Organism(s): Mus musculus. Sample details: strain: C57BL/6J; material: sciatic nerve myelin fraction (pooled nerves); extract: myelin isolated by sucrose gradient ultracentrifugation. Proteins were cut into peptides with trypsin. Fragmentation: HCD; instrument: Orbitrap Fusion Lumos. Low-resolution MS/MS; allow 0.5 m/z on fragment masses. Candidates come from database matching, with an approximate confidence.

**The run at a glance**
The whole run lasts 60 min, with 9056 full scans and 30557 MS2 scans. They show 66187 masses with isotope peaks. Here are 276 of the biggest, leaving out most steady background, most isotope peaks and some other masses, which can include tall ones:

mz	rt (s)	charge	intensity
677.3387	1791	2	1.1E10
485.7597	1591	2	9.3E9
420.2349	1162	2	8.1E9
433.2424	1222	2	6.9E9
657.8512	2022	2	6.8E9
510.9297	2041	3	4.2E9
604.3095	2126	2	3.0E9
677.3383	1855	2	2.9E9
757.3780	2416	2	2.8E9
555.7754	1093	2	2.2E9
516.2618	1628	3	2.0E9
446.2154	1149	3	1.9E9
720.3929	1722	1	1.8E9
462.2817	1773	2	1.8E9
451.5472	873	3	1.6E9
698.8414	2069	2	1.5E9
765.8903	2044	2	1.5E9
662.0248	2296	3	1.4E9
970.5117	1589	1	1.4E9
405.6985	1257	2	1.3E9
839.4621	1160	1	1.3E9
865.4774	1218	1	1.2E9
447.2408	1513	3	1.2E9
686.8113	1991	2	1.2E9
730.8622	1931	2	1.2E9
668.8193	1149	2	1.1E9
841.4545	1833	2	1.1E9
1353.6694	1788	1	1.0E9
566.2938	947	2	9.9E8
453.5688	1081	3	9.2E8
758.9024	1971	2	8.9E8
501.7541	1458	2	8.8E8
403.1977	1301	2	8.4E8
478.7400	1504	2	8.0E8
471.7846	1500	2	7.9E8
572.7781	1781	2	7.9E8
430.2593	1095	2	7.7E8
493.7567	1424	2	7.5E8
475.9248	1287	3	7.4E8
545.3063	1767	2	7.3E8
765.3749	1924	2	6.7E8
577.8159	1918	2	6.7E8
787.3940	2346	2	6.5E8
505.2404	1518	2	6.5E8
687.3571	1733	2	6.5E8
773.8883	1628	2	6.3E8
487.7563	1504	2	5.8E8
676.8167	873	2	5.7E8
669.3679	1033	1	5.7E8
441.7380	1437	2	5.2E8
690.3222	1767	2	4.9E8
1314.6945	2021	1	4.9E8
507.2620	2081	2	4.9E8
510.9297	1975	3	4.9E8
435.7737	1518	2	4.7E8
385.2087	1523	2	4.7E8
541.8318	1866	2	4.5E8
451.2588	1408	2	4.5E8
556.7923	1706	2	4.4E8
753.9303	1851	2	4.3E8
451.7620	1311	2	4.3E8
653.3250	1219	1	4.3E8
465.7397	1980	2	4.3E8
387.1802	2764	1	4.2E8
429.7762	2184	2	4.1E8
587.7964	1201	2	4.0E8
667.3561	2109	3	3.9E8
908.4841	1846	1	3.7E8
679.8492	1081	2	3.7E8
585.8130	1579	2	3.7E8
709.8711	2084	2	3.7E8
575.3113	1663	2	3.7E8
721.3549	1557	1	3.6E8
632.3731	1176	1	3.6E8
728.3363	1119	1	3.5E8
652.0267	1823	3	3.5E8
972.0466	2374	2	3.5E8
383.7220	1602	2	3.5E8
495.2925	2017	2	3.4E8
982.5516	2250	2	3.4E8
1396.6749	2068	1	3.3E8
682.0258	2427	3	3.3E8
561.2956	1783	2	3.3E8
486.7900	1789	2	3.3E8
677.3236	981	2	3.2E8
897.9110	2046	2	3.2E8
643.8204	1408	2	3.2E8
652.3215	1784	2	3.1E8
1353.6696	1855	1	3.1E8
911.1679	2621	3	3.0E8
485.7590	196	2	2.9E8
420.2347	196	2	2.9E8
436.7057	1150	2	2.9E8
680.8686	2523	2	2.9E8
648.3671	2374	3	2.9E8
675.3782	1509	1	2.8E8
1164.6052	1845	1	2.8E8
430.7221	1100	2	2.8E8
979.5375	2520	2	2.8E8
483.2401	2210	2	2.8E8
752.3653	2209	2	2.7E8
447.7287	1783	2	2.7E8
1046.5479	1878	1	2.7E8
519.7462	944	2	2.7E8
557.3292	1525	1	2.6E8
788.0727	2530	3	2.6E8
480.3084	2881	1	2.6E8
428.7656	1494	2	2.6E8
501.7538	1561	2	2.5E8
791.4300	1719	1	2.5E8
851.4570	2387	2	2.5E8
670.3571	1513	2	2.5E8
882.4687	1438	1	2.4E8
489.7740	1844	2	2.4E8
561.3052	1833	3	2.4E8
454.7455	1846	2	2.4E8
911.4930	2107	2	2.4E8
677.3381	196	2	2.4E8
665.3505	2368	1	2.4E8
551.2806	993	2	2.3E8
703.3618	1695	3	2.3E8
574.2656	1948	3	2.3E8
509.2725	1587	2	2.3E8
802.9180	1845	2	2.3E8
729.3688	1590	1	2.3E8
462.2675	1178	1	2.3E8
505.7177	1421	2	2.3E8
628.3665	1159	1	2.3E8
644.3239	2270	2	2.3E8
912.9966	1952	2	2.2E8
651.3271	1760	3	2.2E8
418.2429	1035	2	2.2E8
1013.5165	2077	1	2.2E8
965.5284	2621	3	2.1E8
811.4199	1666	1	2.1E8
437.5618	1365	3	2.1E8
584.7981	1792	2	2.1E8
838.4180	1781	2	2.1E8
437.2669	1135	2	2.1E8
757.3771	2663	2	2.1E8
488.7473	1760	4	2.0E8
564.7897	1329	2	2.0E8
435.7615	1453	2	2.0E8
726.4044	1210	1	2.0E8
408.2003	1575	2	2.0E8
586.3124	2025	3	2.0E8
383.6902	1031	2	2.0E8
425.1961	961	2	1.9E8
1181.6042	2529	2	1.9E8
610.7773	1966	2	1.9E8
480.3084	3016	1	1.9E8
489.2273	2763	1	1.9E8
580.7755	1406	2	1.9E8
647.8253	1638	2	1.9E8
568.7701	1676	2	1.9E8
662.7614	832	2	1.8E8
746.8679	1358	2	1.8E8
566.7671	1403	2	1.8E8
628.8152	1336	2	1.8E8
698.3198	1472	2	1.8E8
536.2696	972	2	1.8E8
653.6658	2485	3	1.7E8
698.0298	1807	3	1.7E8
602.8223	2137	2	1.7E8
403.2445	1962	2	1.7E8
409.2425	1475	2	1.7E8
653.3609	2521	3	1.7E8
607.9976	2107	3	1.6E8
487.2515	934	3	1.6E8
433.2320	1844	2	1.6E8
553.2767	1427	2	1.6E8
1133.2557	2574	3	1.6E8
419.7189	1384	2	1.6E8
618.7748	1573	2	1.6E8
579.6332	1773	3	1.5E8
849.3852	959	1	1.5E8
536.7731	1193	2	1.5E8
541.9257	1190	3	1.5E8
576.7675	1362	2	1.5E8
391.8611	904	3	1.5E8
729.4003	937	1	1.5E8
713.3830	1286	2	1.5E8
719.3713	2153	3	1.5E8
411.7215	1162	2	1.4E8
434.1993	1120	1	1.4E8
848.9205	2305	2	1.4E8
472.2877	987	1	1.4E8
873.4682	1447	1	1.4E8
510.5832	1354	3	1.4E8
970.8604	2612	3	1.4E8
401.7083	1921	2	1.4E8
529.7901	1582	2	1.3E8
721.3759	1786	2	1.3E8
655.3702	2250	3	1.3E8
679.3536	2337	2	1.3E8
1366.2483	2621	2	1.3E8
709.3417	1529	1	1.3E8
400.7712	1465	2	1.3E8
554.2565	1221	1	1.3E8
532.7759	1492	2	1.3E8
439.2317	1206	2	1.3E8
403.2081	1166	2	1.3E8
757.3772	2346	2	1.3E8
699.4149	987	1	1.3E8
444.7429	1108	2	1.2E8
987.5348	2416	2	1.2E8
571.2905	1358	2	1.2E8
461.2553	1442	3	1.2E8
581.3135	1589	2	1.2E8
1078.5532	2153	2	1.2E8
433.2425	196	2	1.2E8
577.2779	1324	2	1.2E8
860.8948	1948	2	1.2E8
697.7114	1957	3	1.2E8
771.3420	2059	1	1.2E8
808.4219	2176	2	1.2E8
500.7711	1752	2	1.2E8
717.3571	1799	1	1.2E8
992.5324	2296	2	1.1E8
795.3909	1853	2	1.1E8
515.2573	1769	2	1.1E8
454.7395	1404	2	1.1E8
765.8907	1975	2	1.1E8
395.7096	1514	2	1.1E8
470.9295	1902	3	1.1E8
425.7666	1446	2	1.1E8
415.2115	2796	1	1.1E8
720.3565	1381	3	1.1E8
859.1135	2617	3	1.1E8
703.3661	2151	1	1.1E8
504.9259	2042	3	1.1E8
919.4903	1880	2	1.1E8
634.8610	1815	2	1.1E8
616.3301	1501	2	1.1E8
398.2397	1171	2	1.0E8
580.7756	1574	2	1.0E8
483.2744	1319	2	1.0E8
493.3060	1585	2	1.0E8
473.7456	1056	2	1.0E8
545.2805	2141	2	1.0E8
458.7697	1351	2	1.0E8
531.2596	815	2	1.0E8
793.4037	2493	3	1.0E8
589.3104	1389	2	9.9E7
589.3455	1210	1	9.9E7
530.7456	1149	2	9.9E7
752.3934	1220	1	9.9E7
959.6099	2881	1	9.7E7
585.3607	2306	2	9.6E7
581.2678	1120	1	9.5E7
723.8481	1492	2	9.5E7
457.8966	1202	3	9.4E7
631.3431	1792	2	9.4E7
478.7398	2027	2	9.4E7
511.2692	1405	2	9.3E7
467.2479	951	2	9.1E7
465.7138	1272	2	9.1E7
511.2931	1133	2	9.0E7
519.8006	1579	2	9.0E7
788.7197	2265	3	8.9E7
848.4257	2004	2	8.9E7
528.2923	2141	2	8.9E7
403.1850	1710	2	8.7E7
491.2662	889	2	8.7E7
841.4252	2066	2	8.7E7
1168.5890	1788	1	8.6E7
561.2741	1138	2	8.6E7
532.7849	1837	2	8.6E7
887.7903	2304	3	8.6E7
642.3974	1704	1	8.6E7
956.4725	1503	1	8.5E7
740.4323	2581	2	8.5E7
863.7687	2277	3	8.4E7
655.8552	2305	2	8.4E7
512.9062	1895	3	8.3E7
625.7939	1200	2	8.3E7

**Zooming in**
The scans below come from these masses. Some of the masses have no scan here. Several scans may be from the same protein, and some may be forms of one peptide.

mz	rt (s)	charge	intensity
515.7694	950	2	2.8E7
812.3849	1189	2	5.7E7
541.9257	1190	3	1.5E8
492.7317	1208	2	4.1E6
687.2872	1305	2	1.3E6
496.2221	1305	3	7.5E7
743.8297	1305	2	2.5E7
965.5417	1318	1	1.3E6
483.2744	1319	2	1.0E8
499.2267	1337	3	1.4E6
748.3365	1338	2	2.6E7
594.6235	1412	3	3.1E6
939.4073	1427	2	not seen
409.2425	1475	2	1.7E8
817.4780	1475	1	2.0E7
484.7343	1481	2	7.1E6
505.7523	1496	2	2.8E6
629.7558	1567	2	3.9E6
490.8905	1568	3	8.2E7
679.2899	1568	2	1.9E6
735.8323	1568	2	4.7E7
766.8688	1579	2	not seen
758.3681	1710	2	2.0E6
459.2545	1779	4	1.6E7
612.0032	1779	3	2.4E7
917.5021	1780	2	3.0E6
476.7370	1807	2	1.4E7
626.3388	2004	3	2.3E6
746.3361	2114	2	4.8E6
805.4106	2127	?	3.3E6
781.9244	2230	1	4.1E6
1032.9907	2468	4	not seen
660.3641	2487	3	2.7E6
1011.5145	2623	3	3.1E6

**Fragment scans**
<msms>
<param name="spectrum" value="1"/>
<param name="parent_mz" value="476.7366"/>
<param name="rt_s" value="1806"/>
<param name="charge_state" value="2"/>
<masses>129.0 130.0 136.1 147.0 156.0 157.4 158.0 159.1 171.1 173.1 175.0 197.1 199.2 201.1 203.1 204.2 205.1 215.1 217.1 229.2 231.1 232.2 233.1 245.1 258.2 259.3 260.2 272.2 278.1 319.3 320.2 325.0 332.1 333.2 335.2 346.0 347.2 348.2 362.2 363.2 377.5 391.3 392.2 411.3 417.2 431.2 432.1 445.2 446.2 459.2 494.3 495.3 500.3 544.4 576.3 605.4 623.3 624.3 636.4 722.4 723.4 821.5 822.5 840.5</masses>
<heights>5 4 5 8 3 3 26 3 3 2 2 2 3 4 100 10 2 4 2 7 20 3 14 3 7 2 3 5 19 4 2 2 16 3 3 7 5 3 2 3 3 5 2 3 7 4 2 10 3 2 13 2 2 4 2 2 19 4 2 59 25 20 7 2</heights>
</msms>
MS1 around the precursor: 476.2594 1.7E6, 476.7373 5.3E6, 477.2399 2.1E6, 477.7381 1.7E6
Assignment: MVVECIMK
Chance of being right: 0.99
Source protein: Myelin P2 protein (Pmp2, P24526)
Peak assignments: 203.1 a2 | 722.4 y6 | 723.4 y6 M+1 | 231.1 b2 | 821.5 y7 | 278.1 y2 | 623.3 y5 | 494.3 y4 | 822.5 y7 M+1 | 391.3 y3 | 624.3 y5 M+1 | 411.3 y7 2+ | 260.2 y2-H2O | 495.3 y4 M+1 | 605.4 y5-H2O | 459.2 b4 | 392.2 y3 M+1

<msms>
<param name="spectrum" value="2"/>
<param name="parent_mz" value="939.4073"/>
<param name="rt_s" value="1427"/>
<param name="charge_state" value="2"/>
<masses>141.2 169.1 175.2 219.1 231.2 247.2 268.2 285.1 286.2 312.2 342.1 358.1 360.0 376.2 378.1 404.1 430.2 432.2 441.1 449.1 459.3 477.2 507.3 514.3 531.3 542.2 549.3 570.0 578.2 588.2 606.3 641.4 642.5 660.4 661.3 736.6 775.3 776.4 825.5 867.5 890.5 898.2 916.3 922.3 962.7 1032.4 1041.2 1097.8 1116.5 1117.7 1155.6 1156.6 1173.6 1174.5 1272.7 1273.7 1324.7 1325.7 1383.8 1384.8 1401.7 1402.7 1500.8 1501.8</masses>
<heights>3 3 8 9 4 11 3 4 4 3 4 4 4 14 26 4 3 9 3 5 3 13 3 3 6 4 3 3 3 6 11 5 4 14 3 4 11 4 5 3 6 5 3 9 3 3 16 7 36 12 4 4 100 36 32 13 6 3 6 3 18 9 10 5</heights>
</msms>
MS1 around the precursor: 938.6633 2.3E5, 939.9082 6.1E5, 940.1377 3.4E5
Assignment: TEM(ox)VEVGPEDDEVGAER
Chance of being right: 0.99
Source protein: Caveolae-associated protein 1 (Cavin1, O54724)
Peak assignments: 1173.6 y11 | 1116.5 y10 | 1174.5 y11 M+1 | 1272.7 y12 | 378.1 b3 | 1401.7 y13 | 660.4 y6 | 477.2 b4 | 1273.7 y12 M+1 | 1117.7 y10 M+1 | 775.3 y7 | 606.3 b5 | 1500.8 y14 | 432.2 y4 | 1402.7 y13 M+1 | 175.2 y1 | 588.2 b5-H2O | 531.3 y5 | 890.5 y8 | 449.1 a4 | 1501.8 y14 M+1 | 776.4 y7 M+1 | 1155.6 y11-H2O | 360.0 b3-H2O | 231.2 b2 | 661.3 y6 M+1 | 459.3 b4-H2O | 514.3 y5-NH3

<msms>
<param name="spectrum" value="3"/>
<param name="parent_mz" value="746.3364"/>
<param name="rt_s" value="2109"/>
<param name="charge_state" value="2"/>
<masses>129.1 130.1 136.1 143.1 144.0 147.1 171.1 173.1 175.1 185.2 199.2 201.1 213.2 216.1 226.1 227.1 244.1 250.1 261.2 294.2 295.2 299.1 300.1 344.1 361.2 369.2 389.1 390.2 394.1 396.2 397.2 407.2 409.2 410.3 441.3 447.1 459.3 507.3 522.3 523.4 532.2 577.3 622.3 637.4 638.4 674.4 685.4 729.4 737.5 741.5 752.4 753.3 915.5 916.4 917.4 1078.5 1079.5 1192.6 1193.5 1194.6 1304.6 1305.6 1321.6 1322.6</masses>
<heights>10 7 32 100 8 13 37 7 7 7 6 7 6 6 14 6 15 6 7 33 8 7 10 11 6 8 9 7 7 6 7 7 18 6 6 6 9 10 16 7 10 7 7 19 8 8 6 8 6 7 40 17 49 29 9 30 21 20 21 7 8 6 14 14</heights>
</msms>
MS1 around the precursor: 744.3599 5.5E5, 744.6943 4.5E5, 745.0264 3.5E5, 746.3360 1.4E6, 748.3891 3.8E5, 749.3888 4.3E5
Assignment: GIENYYDDLDFK
Chance of being right: 0.99
Source protein: Tetraspanin-15 (Tspan15, F7BWT7)
Peak assignments: 143.1 a2 | 915.5 y7 | 752.4 y6 | 171.1 b2 | 294.2 y2 | 136.1 immonium Y | 1078.5 y8 | 916.4 y7 M+1 | 1079.5 y8 M+1 | 1192.6 y9 | 637.4 y5 | 409.2 y3 | 753.3 y6 M+1 | 522.3 y4 | 1322.6 y10 M+1 | 1321.6 y10 | 147.1 y1 | 129.1 y1-H2O | 300.1 b3 | 1304.6 y10-NH3 | 638.4 y5 M+1 | 397.2 b4-NH3 | 577.3 b5 | 523.4 y4 M+1 | 737.5 parent-H2O 2+ | 396.2 b4-H2O | 1305.6 y10-NH3 M+1 | 410.3 y3 M+1

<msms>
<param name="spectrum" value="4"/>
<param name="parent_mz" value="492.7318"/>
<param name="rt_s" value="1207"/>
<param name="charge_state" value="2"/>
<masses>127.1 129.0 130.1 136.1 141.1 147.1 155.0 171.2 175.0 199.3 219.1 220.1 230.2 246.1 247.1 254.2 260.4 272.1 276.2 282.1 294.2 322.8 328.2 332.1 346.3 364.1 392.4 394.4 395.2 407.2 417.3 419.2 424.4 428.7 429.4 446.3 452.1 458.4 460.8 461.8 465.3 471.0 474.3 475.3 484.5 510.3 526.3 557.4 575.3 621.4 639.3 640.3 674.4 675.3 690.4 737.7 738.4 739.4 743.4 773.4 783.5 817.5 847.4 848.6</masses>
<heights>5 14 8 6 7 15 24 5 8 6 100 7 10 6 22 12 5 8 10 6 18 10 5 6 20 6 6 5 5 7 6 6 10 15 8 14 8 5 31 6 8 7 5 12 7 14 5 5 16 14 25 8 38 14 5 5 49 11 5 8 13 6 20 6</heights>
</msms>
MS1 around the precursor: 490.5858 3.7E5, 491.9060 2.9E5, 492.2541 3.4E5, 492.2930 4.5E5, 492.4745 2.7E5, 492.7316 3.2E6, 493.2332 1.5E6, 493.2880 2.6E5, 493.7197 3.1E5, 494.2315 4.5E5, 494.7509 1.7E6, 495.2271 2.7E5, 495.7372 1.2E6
Assignment: M(ox)VVECIM(ox)K
Chance of being right: 0.99
Source protein: Myelin P2 protein (Pmp2, P24526)
Peak assignments: 219.1 a2 | 738.4 y6 | 639.3 y5 | 247.1 b2 | 346.3 b3 | 294.2 y2 | 147.1 y1 | 510.3 y4 | 475.3 b4 | 739.4 y6 M+1 | 276.2 y2-H2O | 640.3 y5 M+1 | 407.2 y3 | 419.2 y7 2+ | 328.2 b3-H2O

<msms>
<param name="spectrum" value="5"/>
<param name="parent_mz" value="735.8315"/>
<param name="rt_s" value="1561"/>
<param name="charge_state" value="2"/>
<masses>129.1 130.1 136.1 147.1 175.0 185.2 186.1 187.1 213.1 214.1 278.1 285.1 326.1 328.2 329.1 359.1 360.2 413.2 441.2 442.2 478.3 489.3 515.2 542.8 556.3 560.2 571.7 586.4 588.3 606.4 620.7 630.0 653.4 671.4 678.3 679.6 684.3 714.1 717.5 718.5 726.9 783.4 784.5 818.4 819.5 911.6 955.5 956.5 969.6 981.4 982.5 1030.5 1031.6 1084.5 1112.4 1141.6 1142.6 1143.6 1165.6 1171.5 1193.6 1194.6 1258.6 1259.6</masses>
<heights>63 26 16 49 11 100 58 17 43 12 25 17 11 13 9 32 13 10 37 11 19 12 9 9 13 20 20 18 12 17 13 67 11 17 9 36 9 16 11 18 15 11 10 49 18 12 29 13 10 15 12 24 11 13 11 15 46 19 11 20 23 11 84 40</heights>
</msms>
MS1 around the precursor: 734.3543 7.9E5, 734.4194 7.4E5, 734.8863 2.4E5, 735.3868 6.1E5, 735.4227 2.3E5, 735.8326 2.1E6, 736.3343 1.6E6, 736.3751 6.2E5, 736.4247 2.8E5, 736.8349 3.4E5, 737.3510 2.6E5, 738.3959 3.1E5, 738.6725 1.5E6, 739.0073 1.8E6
Assignment: LVSSEHFDDYMK
Chance of being right: 0.99
Source protein: Myelin P2 protein (Pmp2, P24526)
Peak assignments: 185.2 a2 | 1258.6 y10 | 630.0 y10 2+ | 129.1 y1-H2O | 818.4 y6 | 147.1 y1 | 213.1 b2 | 1259.6 y10 M+1 | 441.2 y3 | 679.6 y11 2+ | 955.5 y7 | 278.1 y2 | 1030.5 b9 | 1193.6 b10 | 1171.5 y9 | 478.3 y7 2+ | 819.5 y6 M+1 | 586.4 y9 2+ | 671.4 y5 | 136.1 immonium Y | 726.9 parent-H2O 2+ | 1084.5 y8 | 556.3 y4 | 956.5 y7 M+1 | 1031.6 b9 M+1 | 442.2 y3 M+1 | 653.4 b6 | 1194.6 b10 M+1 | 1165.6 a10 | 542.8 y8 2+

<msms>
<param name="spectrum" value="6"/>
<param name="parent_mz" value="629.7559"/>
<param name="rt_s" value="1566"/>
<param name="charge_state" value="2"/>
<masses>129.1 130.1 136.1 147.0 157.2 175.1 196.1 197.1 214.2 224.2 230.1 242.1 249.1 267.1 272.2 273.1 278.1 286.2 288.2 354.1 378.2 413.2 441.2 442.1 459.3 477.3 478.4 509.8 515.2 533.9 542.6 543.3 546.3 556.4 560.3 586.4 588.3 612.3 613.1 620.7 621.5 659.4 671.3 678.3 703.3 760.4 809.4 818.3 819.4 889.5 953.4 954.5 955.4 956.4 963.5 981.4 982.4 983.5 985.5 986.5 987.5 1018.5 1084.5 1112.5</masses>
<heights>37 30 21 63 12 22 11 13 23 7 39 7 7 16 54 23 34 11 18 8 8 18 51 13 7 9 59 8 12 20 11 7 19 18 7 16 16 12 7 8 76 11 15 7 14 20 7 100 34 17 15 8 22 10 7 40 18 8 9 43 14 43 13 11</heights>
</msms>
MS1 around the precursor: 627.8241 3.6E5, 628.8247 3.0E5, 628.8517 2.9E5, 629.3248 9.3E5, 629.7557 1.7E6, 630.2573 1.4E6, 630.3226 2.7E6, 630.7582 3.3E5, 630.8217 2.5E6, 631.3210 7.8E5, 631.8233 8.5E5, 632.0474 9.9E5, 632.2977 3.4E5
Against scan 5, the neutral mass is about 212.15 Da lighter. The two peak together, so the shorter may have broken off the longer in the ion source. The peaks in common include scan 5's y2, y4, y5, y6, y7, y7 2+, y8 and y9 2+. Moved by the same mass: scan 5's b10 to 981.4 (b8 here).
Assignment: SSEHFDDYMK
Chance of being right: 0.99
Source protein: Myelin P2 protein (Pmp2, P24526)
Peak assignments: 818.3 y6 | 147.0 y1 or a2 | 478.4 y7 2+ | 441.2 y3 or b4 | 981.4 b8 | 129.1 y1-H2O | 278.1 y2 | 819.4 y6 M+1 | 955.4 y7 | 175.1 b2 | 136.1 immonium Y | 533.9 y8-H2O 2+ | 982.4 b8 M+1 | 413.2 a4 | 556.4 y4 | 588.3 b5 | 586.4 y9 2+ | 671.3 y5 | 953.4 a8 | 703.3 b6 | 1084.5 y8 | 157.2 b2-H2O | 1112.5 b9 | 286.2 b3-H2O | 956.4 y7 M+1 | 620.7 parent-H2O 2+ | 963.5 b8-H2O | 560.3 a5

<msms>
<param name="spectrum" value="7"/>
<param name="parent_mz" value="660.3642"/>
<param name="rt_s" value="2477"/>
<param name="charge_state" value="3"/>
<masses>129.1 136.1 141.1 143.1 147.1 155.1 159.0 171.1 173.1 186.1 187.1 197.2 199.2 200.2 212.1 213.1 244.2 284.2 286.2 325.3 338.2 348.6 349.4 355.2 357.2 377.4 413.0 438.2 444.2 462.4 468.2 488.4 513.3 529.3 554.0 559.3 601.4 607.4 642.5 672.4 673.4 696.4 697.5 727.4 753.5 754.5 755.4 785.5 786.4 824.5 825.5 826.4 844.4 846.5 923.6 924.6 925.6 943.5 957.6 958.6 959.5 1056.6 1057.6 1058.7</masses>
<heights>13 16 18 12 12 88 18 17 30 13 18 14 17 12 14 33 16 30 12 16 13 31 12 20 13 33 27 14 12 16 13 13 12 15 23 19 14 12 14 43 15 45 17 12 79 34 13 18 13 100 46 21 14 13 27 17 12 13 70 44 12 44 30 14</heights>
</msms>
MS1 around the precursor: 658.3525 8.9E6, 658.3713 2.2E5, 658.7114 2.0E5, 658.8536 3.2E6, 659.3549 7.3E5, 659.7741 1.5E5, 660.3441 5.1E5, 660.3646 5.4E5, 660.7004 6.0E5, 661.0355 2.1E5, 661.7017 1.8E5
Assignment: IPNIYAIGDVVAGPMLAHK
Chance of being right: 0.99
Source protein: Dihydrolipoyl dehydrogenase, mitochondrial (Dld, O08749)
Peak assignments: 824.5 y8 | 753.5 y7 | 957.6 b9 | 825.5 y8 M+1 | 696.4 y6 | 1056.6 b10 | 958.6 b9 M+1 | 672.4 b6 | 754.5 y7 M+1 | 377.4 y7 2+ | 284.2 y2 | 1057.6 b10 M+1 | 923.6 y9 | 355.2 y3 | 785.5 b7 | 924.6 y9 M+1 | 697.5 y6 M+1 | 325.3 b3 | 462.4 y9 2+ | 136.1 immonium Y | 673.4 b6 M+1 | 642.5 b13 2+ | 601.4 b5 | 129.1 y1-H2O | 468.2 y4 | 338.2 y3-NH3 | 147.1 y1

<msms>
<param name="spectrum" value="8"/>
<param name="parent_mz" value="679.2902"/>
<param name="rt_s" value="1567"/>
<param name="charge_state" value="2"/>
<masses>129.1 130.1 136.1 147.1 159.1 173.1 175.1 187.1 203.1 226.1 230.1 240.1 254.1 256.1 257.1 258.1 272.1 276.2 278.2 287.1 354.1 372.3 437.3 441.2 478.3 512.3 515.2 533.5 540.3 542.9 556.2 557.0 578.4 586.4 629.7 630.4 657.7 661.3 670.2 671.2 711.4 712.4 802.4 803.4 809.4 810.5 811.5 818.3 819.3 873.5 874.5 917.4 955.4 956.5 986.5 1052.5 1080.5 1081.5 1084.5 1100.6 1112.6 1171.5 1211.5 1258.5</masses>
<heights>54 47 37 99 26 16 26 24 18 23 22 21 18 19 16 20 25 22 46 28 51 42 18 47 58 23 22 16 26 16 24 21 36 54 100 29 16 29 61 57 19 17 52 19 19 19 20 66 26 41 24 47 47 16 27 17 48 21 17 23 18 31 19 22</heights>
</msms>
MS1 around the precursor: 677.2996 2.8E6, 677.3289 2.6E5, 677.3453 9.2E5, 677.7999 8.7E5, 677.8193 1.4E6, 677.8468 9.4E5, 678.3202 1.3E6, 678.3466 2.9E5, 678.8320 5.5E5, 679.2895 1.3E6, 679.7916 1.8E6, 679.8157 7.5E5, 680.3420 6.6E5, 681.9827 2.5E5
Against scan 6, the neutral mass is about 99.07 Da heavier. The two peak together, so the shorter may have broken off the longer in the ion source. Shared peaks include that scan's y2, y4, y6, y7, y7 2+, y8 and y9 2+. Shifted by that mass: that scan's b6 to 802.4 (b7 here), b8 to 1080.5 (b9 here), b9 to 1211.5 (b10 here).
Assignment: VSSEHFDDYMK
Chance of being right: 0.99
Source protein: Myelin P2 protein (Pmp2, P24526)
Peak assignments: 629.7 y10 2+ | 147.1 y1 | 818.3 y6 | 670.2 parent-H2O 2+ | 478.3 y7 2+ | 586.4 y9 2+ | 129.1 y1-H2O | 802.4 b7 | 1080.5 b9 | 955.4 y7 | 441.2 y3 | 917.4 b8 | 278.2 y2 | 136.1 immonium Y | 1171.5 y9 | 159.1 a2 | 540.3 b5 | 819.3 y6 M+1 | 556.2 y4 | 187.1 b2 | 512.3 a5 | 1258.5 y10 | 1081.5 b9 M+1 | 1211.5 b10 | 803.4 b7 M+1 | 256.1 b3-H2O | 1052.5 a9 | 1084.5 y8 | 542.9 y8 2+ | 956.5 y7 M+1

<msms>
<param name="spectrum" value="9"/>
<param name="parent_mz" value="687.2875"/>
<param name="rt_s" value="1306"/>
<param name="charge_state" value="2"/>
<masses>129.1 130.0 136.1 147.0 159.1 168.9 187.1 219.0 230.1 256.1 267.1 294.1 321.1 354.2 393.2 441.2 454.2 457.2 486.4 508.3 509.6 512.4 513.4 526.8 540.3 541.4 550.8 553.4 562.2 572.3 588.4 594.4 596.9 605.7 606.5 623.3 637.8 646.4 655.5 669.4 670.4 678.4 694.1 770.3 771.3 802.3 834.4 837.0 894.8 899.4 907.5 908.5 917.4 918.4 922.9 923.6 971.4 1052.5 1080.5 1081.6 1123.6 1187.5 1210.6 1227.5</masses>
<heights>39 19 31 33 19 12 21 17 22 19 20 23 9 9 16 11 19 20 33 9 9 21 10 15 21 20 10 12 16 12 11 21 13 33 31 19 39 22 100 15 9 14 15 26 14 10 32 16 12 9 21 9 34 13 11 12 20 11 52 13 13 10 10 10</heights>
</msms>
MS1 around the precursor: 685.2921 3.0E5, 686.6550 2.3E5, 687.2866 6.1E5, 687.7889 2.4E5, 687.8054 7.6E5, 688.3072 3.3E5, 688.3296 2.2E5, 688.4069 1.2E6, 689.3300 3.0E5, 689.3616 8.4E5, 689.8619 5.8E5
Compared with scan 8, this peptide measures about 15.99 Da heavier. Shared peaks include scan 8's b2, b5, b7, b8, b9 and y1. Shifted by that mass: that scan's b10 to 1227.5, y2 to 294.1, y3 to 457.2, y4 to 572.3, y6 to 834.4.
Assignment: VSSEHFDDYM(ox)K
Chance of being right: 0.99
Source protein: Myelin P2 protein (Pmp2, P24526)
Peak assignments: 1080.5 b9 | 637.8 y10 2+ | 129.1 y1-H2O | 917.4 b8 | 486.4 y7 2+ | 147.0 y1 | 834.4 y6 | 136.1 immonium Y | 294.1 y2 | 594.4 y9 2+ | 187.1 b2 | 540.3 b5 | 457.2 y3 | 971.4 y7 | 256.1 b3-H2O | 159.1 a2 | 678.4 parent-H2O 2+ | 918.4 b8 M+1 | 1081.6 b9 M+1 | 572.3 y4 | 1227.5 b10 | 802.3 b7 | 1187.5 y9 | 550.8 y8 2+ | 899.4 b8-H2O

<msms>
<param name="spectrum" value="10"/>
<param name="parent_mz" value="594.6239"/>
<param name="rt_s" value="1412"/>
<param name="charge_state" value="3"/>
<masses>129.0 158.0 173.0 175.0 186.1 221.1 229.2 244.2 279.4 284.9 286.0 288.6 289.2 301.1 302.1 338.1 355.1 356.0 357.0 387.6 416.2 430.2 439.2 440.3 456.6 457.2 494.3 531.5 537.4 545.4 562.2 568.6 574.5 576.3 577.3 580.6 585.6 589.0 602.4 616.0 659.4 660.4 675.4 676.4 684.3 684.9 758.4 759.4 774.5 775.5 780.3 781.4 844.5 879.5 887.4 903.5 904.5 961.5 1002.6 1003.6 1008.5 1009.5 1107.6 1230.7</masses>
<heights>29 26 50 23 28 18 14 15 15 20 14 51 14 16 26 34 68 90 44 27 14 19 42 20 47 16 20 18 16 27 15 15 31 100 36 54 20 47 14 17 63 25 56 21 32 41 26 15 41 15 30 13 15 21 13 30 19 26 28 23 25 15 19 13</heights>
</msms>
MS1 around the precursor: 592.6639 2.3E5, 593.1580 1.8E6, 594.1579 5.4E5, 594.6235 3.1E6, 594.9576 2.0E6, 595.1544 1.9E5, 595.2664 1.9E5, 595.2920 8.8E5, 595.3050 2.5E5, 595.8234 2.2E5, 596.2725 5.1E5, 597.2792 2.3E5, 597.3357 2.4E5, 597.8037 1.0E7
Assignment: (carb)-EEIHNNVEVVHTYR
Chance of being right: 0.85
Close rivals: another sequence or form, probability 0.15
Source protein: Protein NDRG1 (Ndrg1, Q62433)
Peak assignments: 576.3 y4 | 675.4 y5 | 288.6 y4 2+ | 173.0 b1 | 456.6 y11 3+ | 589.0 parent-H2O 3+ | 439.2 y3 | 774.5 y6 | 577.3 y4 M+1 | 338.1 y2 | 684.3 y11 2+ | 903.5 y7 | 780.3 b6 | 1002.6 y8 | 545.4 b9-H2O 2+ | 302.1 b2 | 1008.5 b8 | 175.0 y1 | 879.5 b7 | 676.4 y5 M+1 | 494.3 y12 3+ | 1107.6 b9 | 904.5 y7 M+1 | 616.0 y10 2+ | 537.4 y13 3+ | 775.5 y6 M+1 | 1009.5 b8 M+1 | 1230.7 y10 | 781.4 b6 M+1

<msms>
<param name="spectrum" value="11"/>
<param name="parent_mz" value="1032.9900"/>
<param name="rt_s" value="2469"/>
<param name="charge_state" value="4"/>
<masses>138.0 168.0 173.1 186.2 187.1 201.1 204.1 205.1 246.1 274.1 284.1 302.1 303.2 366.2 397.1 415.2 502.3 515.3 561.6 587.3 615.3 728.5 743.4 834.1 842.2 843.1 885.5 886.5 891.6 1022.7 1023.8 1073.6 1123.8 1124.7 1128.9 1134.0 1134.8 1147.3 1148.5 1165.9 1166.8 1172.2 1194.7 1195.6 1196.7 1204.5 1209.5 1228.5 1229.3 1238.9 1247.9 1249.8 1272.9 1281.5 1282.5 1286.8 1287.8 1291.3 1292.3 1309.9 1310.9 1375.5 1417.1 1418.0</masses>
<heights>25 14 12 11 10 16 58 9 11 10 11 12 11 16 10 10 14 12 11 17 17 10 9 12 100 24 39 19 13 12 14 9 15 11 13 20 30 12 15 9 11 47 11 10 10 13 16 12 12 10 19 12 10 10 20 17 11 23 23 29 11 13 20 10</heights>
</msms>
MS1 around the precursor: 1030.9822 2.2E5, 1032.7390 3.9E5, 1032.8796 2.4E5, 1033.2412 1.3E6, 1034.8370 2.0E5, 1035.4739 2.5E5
Assignment: AEDEGIICVEGMAGGAVHIDYNCVPSVIYTHPEVAWVGK
Chance of being right: 0.99
Source protein: Dihydrolipoyl dehydrogenase, mitochondrial (Dld, O08749)
Peak assignments: 842.2 y15 2+ | 204.1 y2 | 1172.2 y33 3+ | 885.5 y8 | 1134.8 y32 3+ | 886.5 y8 M+1 | 615.3 b6 | 587.3 a6 | 1286.8 y11 | 201.1 b2 | 1123.8 y10 | 502.3 b5 | 891.6 y16 2+ | 1375.5 b14 | 173.1 a2 | 1022.7 y9 | 1229.3 y35 3+ | 1287.8 y11 M+1 | 186.2 y2-H2O | 1124.7 y10 M+1 | 1272.9 b25 2+ | 728.5 b7

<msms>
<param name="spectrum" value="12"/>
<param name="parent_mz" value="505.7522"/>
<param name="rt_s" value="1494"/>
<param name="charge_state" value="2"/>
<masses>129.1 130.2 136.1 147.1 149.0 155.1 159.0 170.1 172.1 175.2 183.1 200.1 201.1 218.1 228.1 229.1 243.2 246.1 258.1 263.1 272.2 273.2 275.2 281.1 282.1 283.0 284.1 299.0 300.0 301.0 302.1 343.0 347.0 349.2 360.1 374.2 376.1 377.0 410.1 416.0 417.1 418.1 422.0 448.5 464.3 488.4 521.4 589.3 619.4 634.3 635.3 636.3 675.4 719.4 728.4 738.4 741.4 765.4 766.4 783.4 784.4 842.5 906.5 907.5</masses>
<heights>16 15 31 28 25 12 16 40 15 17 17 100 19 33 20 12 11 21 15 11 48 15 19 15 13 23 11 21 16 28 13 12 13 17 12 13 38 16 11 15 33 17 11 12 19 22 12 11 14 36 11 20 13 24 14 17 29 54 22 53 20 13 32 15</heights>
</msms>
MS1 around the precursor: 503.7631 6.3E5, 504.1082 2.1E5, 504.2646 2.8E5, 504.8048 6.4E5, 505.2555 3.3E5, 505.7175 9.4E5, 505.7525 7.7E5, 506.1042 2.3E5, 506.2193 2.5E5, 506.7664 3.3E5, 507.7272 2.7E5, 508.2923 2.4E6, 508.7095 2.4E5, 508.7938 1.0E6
Assignment: NIM(ox)DFVQK
Chance of being right: 0.99
Source protein: Tetraspanin-15 (Tspan15, F7BWT7)
Peak assignments: 200.1 a2 | 783.4 y6 | 147.1 y1 | 719.4 b6-NH3 | 784.4 y6 M+1 | 636.3 y5 | 228.1 b2 | 275.2 y2 | 129.1 y1-H2O | 258.1 y2-NH3 | 619.4 b5-H2O or y5-NH3 | 374.2 y3 | 521.4 y4

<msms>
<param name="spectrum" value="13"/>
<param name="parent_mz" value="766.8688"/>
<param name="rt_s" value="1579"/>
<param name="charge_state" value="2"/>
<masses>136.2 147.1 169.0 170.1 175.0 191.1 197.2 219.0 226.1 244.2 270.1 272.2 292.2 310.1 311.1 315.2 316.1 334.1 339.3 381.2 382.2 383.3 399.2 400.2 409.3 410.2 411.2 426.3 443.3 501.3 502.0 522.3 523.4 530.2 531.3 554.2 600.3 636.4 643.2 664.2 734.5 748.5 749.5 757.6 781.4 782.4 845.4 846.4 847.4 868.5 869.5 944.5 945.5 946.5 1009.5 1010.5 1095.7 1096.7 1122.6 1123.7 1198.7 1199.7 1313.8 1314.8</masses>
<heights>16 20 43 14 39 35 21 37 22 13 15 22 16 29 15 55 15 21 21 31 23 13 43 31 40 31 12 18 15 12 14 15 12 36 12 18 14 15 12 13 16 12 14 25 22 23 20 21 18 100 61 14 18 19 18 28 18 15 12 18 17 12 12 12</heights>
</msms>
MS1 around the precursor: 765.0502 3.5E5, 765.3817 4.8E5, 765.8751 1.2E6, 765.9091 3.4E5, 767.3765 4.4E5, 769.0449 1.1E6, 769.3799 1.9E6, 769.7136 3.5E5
Assignment: M(ox)ADCGGLPQISQPAK selected as M+1
Chance of being right: 0.99
Source protein: Protein NDRG1 (Ndrg1, Q62433)
Peak assignments: 868.5 y8 | 869.5 y8 M+1 | 315.2 y3 | 219.0 b2 | 530.2 y5 | 191.1 a2 | 757.6 parent-H2O 2+ | 334.1 b3 | 147.1 y1 | 1095.7 y11 | 1198.7 y12 | 443.3 y4 | 1096.7 y11 M+1 | 664.2 b7 | 1313.8 y13 | 1199.7 y12 M+1 | 531.3 y5 M+1 | 1314.8 y13 M+1

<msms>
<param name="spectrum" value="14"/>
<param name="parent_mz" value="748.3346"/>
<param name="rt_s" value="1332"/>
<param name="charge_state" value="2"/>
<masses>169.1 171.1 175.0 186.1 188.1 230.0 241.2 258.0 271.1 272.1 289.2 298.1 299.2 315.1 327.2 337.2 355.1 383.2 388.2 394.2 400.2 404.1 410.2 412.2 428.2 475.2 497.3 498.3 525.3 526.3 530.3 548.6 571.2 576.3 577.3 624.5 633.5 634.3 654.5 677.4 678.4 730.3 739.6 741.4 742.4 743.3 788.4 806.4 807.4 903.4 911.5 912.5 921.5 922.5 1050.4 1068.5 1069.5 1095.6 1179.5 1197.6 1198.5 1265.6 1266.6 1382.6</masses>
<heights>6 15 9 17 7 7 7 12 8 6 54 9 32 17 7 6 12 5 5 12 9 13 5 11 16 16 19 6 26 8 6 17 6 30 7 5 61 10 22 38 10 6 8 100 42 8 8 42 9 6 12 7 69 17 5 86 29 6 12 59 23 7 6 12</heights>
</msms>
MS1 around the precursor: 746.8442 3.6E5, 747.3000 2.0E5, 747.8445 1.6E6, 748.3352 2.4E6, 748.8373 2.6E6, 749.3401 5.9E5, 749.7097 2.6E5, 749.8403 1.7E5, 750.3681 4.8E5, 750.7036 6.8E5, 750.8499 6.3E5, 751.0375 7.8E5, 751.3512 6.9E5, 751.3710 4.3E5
Assignment: LGQEFDETTADNR
Chance of being right: 0.99
Source protein: Myelin P2 protein (Pmp2, P24526)
Peak assignments: 1068.5 y9 | 921.5 y8 | 1197.6 y10 | 289.2 y2 | 806.4 y7 | 677.4 y6 | 299.2 b3 | 576.3 y5 | 1069.5 y9 M+1 | 1198.5 y10 M+1 | 654.5 y11-H2O 2+ | 922.5 y8 M+1 | 428.2 b4 | 475.2 y4 | 171.1 b2 | 404.1 y3 or y7 2+ | 1179.5 y10-H2O or a11 | 1382.6 y12 | 678.4 y6 M+1 | 175.0 y1 | 400.2 a4 | 807.4 y7 M+1 | 788.4 y7-H2O | 739.6 parent-H2O 2+ | 577.3 y5 M+1 | 410.2 b4-H2O | 1050.4 y9-H2O

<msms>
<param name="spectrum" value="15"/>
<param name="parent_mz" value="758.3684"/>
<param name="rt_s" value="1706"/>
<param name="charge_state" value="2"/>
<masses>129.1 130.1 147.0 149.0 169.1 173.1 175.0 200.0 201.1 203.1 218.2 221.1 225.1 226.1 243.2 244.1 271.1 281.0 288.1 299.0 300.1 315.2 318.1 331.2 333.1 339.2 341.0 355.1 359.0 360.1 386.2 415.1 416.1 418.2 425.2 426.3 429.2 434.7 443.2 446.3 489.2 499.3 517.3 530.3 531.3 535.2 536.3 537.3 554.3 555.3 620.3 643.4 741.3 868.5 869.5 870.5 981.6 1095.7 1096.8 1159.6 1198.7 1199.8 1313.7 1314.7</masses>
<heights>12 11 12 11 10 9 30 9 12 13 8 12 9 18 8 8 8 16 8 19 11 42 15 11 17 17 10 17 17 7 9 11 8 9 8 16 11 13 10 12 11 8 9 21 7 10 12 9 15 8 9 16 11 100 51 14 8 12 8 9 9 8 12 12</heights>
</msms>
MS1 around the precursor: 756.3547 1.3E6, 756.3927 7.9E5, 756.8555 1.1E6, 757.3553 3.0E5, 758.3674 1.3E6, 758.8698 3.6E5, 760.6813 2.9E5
Assignment: MADCGGLPQISQPAK
Chance of being right: 0.99
Source protein: Protein NDRG1 (Ndrg1, Q62433)
Peak assignments: 868.5 y8 | 869.5 y8 M+1 | 315.2 y3 | 175.0 a2 | 530.3 y5 | 426.3 y4-NH3 | 643.4 y6 | 318.1 b3 | 203.1 b2 | 434.7 y8 2+ | 147.0 y1 | 1313.7 y13 | 1095.7 y11 | 1314.7 y13 M+1 | 129.1 y1-H2O | 535.2 b6 | 443.2 y4 | 1198.7 y12 | 1096.8 y11 M+1 | 218.2 y2 | 1199.8 y12 M+1 | 425.2 y4-H2O | 981.6 y9 | 531.3 y5 M+1

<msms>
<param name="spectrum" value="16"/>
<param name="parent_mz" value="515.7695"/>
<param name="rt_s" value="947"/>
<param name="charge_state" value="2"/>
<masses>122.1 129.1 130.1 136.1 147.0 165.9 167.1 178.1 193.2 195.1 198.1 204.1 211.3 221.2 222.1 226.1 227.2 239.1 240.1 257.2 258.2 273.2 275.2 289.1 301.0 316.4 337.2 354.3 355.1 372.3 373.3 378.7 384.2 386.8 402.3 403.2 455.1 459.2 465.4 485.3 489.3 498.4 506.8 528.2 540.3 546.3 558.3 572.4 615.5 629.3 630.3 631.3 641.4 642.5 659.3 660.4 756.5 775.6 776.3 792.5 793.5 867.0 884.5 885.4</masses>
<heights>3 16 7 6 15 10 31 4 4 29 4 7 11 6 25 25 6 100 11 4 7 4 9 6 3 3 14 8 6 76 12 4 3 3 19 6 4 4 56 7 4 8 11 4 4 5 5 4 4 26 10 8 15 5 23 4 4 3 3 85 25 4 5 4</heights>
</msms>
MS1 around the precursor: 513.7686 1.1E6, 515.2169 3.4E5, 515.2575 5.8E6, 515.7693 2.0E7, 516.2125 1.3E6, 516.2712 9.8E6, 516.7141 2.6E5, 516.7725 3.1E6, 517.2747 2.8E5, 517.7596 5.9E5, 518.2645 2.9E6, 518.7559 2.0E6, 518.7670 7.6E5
Assignment: (ac)-MTDRLPQK
Chance of being right: 0.99
Source protein: Uncharacterized protein (Q3UE27)
Peak assignments: 372.3 y3 | 659.3 b5 | 129.1 y1-H2O | 147.0 y1 | 641.4 y5 | 373.3 y3 M+1 | 506.8 parent-H2O 2+ | 275.2 y2 or b2 | 354.3 y3-H2O | 258.2 y2-NH3 | 485.3 y4 | 642.5 y5 M+1 | 884.5 b7 | 546.3 b4 | 660.4 b5 M+1 | 528.2 b4-H2O | 885.4 b7 M+1

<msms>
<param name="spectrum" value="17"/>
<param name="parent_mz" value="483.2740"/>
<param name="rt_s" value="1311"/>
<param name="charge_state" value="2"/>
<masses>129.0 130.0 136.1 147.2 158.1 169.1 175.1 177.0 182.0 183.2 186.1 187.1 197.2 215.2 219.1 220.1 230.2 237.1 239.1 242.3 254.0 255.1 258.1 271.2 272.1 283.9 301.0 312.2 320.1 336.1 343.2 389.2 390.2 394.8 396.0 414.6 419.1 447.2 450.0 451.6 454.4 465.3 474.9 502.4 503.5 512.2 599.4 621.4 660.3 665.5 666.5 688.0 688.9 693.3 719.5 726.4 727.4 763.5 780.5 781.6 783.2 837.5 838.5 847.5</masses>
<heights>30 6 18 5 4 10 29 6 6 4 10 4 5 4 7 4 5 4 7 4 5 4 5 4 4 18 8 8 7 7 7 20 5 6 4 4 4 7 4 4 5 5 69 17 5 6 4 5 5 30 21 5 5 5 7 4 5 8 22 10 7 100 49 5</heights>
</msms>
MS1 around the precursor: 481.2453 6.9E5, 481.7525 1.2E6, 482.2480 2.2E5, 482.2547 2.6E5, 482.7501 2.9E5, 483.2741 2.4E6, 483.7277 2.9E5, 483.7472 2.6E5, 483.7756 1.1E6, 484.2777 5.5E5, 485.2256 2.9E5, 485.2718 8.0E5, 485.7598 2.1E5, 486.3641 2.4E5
Assignment: KGDYITIR
Chance of being right: 0.99
Source protein: Myelin P2 protein (Pmp2, P24526)
Peak assignments: 837.5 y7 | 838.5 y7 M+1 | 665.5 y5 | 175.1 y1 | 780.5 y6 | 389.2 y3 | 136.1 immonium Y | 502.4 y4 | 781.6 y6 M+1 | 186.1 b2 | 169.1 b2-NH3 | 301.0 b3 | 447.2 b4-NH3 | 660.3 b6-H2O | 503.5 y4 M+1 | 390.2 y3 M+1 | 271.2 y2-NH3

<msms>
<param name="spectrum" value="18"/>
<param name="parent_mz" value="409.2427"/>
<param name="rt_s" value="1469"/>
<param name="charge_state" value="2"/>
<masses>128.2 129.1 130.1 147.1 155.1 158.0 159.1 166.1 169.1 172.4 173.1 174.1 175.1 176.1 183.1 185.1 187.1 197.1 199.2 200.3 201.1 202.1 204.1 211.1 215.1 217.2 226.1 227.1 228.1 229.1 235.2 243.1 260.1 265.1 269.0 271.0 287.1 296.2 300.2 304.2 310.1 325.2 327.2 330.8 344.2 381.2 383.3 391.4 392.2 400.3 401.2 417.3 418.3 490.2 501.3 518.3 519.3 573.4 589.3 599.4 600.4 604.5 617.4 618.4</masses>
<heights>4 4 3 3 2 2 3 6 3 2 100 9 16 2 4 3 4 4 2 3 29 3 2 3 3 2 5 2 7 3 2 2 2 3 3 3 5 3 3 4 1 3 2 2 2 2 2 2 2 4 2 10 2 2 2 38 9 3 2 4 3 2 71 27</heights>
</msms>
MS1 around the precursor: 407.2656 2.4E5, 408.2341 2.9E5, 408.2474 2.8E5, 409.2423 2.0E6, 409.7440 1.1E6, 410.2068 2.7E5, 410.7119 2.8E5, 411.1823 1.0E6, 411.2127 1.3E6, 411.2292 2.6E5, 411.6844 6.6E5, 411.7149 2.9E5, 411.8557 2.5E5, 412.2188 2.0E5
Assignment: SIVTLER
Chance of being right: 0.99
Source protein: Myelin P2 protein (Pmp2, P24526)
Peak assignments: 173.1 a2 | 617.4 y5 | 518.3 y4 | 201.1 b2 | 618.4 y5 M+1 | 175.1 y1 | 417.3 y3 | 519.3 y4 M+1 | 287.1 y2-NH3 | 599.4 y5-H2O | 304.2 y2 | 183.1 b2-H2O | 300.2 b3 | 501.3 y4-NH3 | 418.3 y3 M+1

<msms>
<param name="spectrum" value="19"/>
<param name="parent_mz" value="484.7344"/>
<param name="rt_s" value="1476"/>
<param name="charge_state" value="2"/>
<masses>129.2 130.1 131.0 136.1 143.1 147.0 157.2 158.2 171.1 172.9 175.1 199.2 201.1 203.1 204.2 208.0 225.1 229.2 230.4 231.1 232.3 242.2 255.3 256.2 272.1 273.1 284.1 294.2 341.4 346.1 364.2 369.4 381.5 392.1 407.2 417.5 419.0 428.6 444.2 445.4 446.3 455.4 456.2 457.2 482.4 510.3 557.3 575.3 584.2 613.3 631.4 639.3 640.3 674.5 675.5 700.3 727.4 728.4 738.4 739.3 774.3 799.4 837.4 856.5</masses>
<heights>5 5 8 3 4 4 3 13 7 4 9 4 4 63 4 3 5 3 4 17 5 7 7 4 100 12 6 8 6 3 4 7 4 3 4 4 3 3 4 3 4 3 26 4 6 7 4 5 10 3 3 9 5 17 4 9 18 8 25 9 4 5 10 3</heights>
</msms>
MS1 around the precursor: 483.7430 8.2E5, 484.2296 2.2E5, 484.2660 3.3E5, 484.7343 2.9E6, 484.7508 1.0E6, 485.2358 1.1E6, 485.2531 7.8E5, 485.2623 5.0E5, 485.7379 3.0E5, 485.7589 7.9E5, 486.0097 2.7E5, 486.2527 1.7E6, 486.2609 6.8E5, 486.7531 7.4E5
Compared with scan 4, this peptide measures about 15.99 Da lighter. Shared peaks include scan 4's y2, y3, y4, y5 and y6. Shifted by that mass: that scan's b2 to 231.1.
Assignment: MVVECIM(ox)K
Chance of being right: 0.99
Source protein: Myelin P2 protein (Pmp2, P24526)
Peak assignments: 203.1 a2 | 738.4 y6 | 231.1 b2 | 837.4 y7 | 639.3 y5 | 739.3 y6 M+1 | 294.2 y2 | 510.3 y4 | 640.3 y5 M+1 | 407.2 y3

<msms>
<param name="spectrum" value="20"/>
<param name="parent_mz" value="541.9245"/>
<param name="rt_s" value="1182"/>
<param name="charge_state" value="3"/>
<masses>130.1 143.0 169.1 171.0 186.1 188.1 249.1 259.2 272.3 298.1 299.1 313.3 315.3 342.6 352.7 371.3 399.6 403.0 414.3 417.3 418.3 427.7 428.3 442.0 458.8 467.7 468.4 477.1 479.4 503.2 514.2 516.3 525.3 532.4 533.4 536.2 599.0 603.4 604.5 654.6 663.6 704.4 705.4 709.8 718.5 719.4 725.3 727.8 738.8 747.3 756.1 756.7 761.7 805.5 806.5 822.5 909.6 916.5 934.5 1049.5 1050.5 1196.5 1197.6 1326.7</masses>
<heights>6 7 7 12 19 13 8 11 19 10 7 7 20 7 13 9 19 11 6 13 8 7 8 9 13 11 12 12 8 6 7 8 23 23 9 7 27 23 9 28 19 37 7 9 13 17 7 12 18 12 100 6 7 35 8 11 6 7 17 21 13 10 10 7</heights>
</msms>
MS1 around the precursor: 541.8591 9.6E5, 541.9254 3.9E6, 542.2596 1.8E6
Compared with scan 14, the neutral mass is about 128.10 Da heavier. Recurring here: that scan's b4. Shifted by that mass: scan 14's y2 to 417.3 (y3 here), y4 to 603.4 (y5 here), y5 to 704.4 (y6 here), y6 to 805.5 (y7 here), y7 to 934.5 (y8 here).
Assignment: LGQEFDETTADNRK
Chance of being right: 0.99
Source protein: Myelin P2 protein (Pmp2, P24526)
Peak assignments: 756.1 y13 2+ | 704.4 y6 | 805.5 y7 | 599.0 y10 2+ | 603.4 y5 | 525.3 y9 2+ | 532.4 y4 | 1049.5 y9 | 663.6 y11 2+ | 399.6 y10 3+ | 934.5 y8 | 718.5 y12-H2O 2+ | 417.3 y3 | 352.7 y6 2+ | 1050.5 y9 M+1 | 458.8 y8-H2O 2+ | 727.8 y12 2+ | 467.7 y8 2+ | 1196.5 y10 | 1197.6 y10 M+1 | 533.4 y4 M+1 | 516.3 y9-H2O 2+ | 428.3 b4 | 806.5 y7 M+1 | 705.4 y6 M+1 | 916.5 y8-H2O | 536.2 parent-H2O 3+ | 130.1 y1-NH3

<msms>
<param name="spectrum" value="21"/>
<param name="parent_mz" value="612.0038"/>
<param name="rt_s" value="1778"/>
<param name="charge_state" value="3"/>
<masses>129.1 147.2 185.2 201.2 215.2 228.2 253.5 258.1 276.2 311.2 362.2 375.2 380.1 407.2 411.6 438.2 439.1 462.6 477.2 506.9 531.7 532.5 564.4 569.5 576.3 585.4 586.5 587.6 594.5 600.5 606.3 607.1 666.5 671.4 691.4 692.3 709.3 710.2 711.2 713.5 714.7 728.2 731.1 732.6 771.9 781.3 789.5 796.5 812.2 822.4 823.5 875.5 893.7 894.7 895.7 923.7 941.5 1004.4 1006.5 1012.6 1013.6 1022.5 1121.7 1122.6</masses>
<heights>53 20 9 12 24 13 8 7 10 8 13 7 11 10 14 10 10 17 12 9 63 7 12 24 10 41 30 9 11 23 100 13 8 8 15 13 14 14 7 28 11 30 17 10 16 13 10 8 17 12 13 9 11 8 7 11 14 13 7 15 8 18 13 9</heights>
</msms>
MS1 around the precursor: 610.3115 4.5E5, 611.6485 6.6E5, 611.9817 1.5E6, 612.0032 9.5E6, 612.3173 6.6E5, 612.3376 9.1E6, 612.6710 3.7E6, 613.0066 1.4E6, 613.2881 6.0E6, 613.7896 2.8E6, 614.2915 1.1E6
Assignment: ELHDVDLAEVKPLVEK
Chance of being right: 0.99
Source protein: Protein NDRG1 (Ndrg1, Q62433)
Peak assignments: 606.3 parent-H2O 3+ | 531.7 y14 3+ | 129.1 y1-H2O | 585.4 y5 | 728.2 y13 2+ | 713.5 y6 | 215.2 a2 | 147.2 y1 | 1022.5 b9 | 1012.6 y9 | 941.5 y8 | 709.3 b6 | 1121.7 b10 | 362.2 b3-H2O | 822.4 b7 | 477.2 b4-H2O | 380.1 b3 | 594.5 b5 | 576.3 b5-H2O | 276.2 y2 | 438.2 b8-H2O 2+ | 1122.6 b10 M+1 | 506.9 y9 2+ | 796.5 y14 2+ | 1013.6 y9 M+1 | 375.2 y3 | 258.1 y2-H2O

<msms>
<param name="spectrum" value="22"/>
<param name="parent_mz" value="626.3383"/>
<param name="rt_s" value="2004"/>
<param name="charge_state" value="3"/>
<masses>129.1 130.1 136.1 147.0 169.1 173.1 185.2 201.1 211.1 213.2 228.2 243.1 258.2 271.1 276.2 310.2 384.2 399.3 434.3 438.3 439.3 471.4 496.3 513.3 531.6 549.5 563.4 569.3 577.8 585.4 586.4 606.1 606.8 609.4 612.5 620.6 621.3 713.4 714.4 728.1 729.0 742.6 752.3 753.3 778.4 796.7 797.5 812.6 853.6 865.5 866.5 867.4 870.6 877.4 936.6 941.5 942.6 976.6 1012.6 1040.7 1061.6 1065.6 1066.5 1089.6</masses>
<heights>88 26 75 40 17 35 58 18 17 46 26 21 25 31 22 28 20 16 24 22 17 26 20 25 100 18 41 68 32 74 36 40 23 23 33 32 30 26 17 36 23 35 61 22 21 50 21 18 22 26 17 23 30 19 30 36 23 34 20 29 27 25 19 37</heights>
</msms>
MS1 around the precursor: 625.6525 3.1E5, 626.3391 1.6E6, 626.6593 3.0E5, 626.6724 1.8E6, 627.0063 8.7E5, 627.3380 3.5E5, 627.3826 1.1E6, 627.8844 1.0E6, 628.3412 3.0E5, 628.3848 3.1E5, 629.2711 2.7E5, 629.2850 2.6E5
Against scan 21, the neutral mass is about 43.00 Da heavier. Recurring here: that scan's y2, y5, y6, y8, y9, y13 2+, y14 2+ and y14 3+. Shifted by that mass: scan 21's b6 to 752.3, b7 to 865.5, b9 to 1065.6.
Assignment: (carb)-ELHDVDLAEVKPLVEK
Chance of being right: 0.85
Close rivals: another sequence or form, probability 0.15
Source protein: Protein NDRG1 (Ndrg1, Q62433)
Peak assignments: 531.6 y14 3+ | 129.1 y1-H2O | 585.4 y5 | 569.3 y15 3+ | 752.3 b6 | 796.7 y14 2+ | 563.4 y10 2+ | 147.0 y1 | 586.4 y5 M+1 | 728.1 y13 2+ | 941.5 y8 | 173.1 b1 | 577.8 b15 3+ | 620.6 parent-H2O 3+ | 621.3 y11 2+ | 936.6 b8 | 713.4 y6 | 471.4 y8 2+ or y4-NH3 | 865.5 b7 | 1065.6 b9 | 258.2 a2 or y2-H2O | 942.6 y8 M+1 | 276.2 y2 | 753.3 b6 M+1 | 1012.6 y9 | 1066.5 b9 M+1 | 812.6 y7 | 866.5 b7 M+1

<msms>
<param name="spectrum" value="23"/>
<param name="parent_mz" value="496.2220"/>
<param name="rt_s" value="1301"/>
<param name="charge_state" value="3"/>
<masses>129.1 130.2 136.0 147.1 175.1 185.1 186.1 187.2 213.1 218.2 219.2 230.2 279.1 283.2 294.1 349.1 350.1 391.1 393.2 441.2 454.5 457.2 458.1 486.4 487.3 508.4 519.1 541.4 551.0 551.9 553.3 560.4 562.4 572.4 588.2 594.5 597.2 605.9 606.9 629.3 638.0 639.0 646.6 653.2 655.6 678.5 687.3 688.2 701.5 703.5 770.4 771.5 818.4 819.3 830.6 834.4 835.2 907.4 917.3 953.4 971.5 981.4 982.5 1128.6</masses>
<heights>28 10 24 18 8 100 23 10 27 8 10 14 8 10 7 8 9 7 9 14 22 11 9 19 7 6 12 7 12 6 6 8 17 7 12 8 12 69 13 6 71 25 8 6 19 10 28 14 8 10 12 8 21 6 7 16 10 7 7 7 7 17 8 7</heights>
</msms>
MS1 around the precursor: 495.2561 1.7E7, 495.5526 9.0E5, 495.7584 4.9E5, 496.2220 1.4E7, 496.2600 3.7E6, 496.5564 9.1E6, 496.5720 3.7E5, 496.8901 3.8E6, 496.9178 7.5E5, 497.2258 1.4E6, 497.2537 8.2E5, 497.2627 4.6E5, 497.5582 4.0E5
Compared with scan 5, this peptide measures about 16.00 Da heavier. Shared peaks include that scan's b2, b6 and y1. Shifted by that mass: scan 5's y2 to 294.1, y3 to 457.2, y4 to 572.4, y6 to 834.4, y7 to 971.5.
Assignment: LVSSEHFDDYM(ox)K
Chance of being right: 0.99
Source protein: Myelin P2 protein (Pmp2, P24526)
Peak assignments: 185.1 a2 | 638.0 y10 2+ | 129.1 y1-H2O | 687.3 y5 or y11 2+ | 213.1 b2 | 136.0 immonium Y | 486.4 y7 2+ | 147.1 y1 | 834.4 y6 | 588.2 b10-H2O 2+ | 597.2 b10 2+ | 551.0 y8 2+ | 457.2 y3 | 835.2 y6 M+1 | 594.5 y9 2+ | 971.5 y7 | 953.4 y7-H2O | 294.1 y2 | 572.4 y4 | 653.2 b6

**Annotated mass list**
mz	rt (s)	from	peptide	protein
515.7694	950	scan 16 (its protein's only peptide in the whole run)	(ac)-MTDRLPQK	Uncharacterized protein (Q3UE27) (rests on one peptide)
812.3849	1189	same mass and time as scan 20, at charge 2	LGQEFDETTADNRK	Pmp2
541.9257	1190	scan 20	LGQEFDETTADNRK	Pmp2
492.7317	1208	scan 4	M(ox)VVECIM(ox)K	Pmp2
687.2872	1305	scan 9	VSSEHFDDYM(ox)K	Pmp2
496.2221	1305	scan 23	LVSSEHFDDYM(ox)K	Pmp2
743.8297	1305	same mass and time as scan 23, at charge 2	LVSSEHFDDYM(ox)K	Pmp2
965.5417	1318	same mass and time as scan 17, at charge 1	KGDYITIR	Pmp2
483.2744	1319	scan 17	KGDYITIR	Pmp2
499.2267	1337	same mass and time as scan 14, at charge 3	LGQEFDETTADNR	Pmp2
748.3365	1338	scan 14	LGQEFDETTADNR	Pmp2
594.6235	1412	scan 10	(carb)-EEIHNNVEVVHTYR	Ndrg1
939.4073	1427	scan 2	TEM(ox)VEVGPEDDEVGAER	Cavin1
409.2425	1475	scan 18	SIVTLER	Pmp2
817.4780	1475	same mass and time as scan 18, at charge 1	SIVTLER	Pmp2
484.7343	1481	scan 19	MVVECIM(ox)K	Pmp2
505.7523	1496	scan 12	NIM(ox)DFVQK	Tspan15
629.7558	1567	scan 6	SSEHFDDYMK	Pmp2
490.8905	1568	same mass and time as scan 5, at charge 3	LVSSEHFDDYMK	Pmp2
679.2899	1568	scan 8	VSSEHFDDYMK	Pmp2
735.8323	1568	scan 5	LVSSEHFDDYMK	Pmp2
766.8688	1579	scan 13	M(ox)ADCGGLPQISQPAK selected as M+1	Ndrg1
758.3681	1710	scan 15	MADCGGLPQISQPAK	Ndrg1
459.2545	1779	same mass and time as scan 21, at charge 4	ELHDVDLAEVKPLVEK	Ndrg1
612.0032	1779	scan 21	ELHDVDLAEVKPLVEK	Ndrg1
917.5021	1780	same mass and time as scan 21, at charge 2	ELHDVDLAEVKPLVEK	Ndrg1
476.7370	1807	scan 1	MVVECIMK	Pmp2
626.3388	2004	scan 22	(carb)-ELHDVDLAEVKPLVEK	Ndrg1
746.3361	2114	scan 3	GIENYYDDLDFK	Tspan15
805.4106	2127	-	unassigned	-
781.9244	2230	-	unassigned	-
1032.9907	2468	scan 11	AEDEGIICVEGMAGGAVHIDYNCVPSVIYTHPEVAWVGK	Dld
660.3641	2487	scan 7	IPNIYAIGDVVAGPMLAHK	Dld
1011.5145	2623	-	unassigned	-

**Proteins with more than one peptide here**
- Scans 1, 4, 5, 6, 8, 9, 14, 17, 18, 19, 20 and 23: 8 peptides of Myelin P2 protein (Pmp2, P24526). These scans cover residues 11-22, 46-53, 67-80, 83-89 and 114-121 of its 132 residues.
- Scans 3 and 12: 2 peptides of Tetraspanin-15 (Tspan15, F7BWT7). These scans cover residues 131-150 of its 294 residues.
- Scans 7 and 11: 2 peptides of Dihydrolipoyl dehydrogenase, mitochondrial (Dld, O08749). These scans cover residues 347-404 of its 509 residues.
- Scans 10, 13, 15, 21 and 22: 3 peptides of Protein NDRG1 (Ndrg1, Q62433). These scans cover residues 4-19, 199-212 and 286-300 of its 394 residues.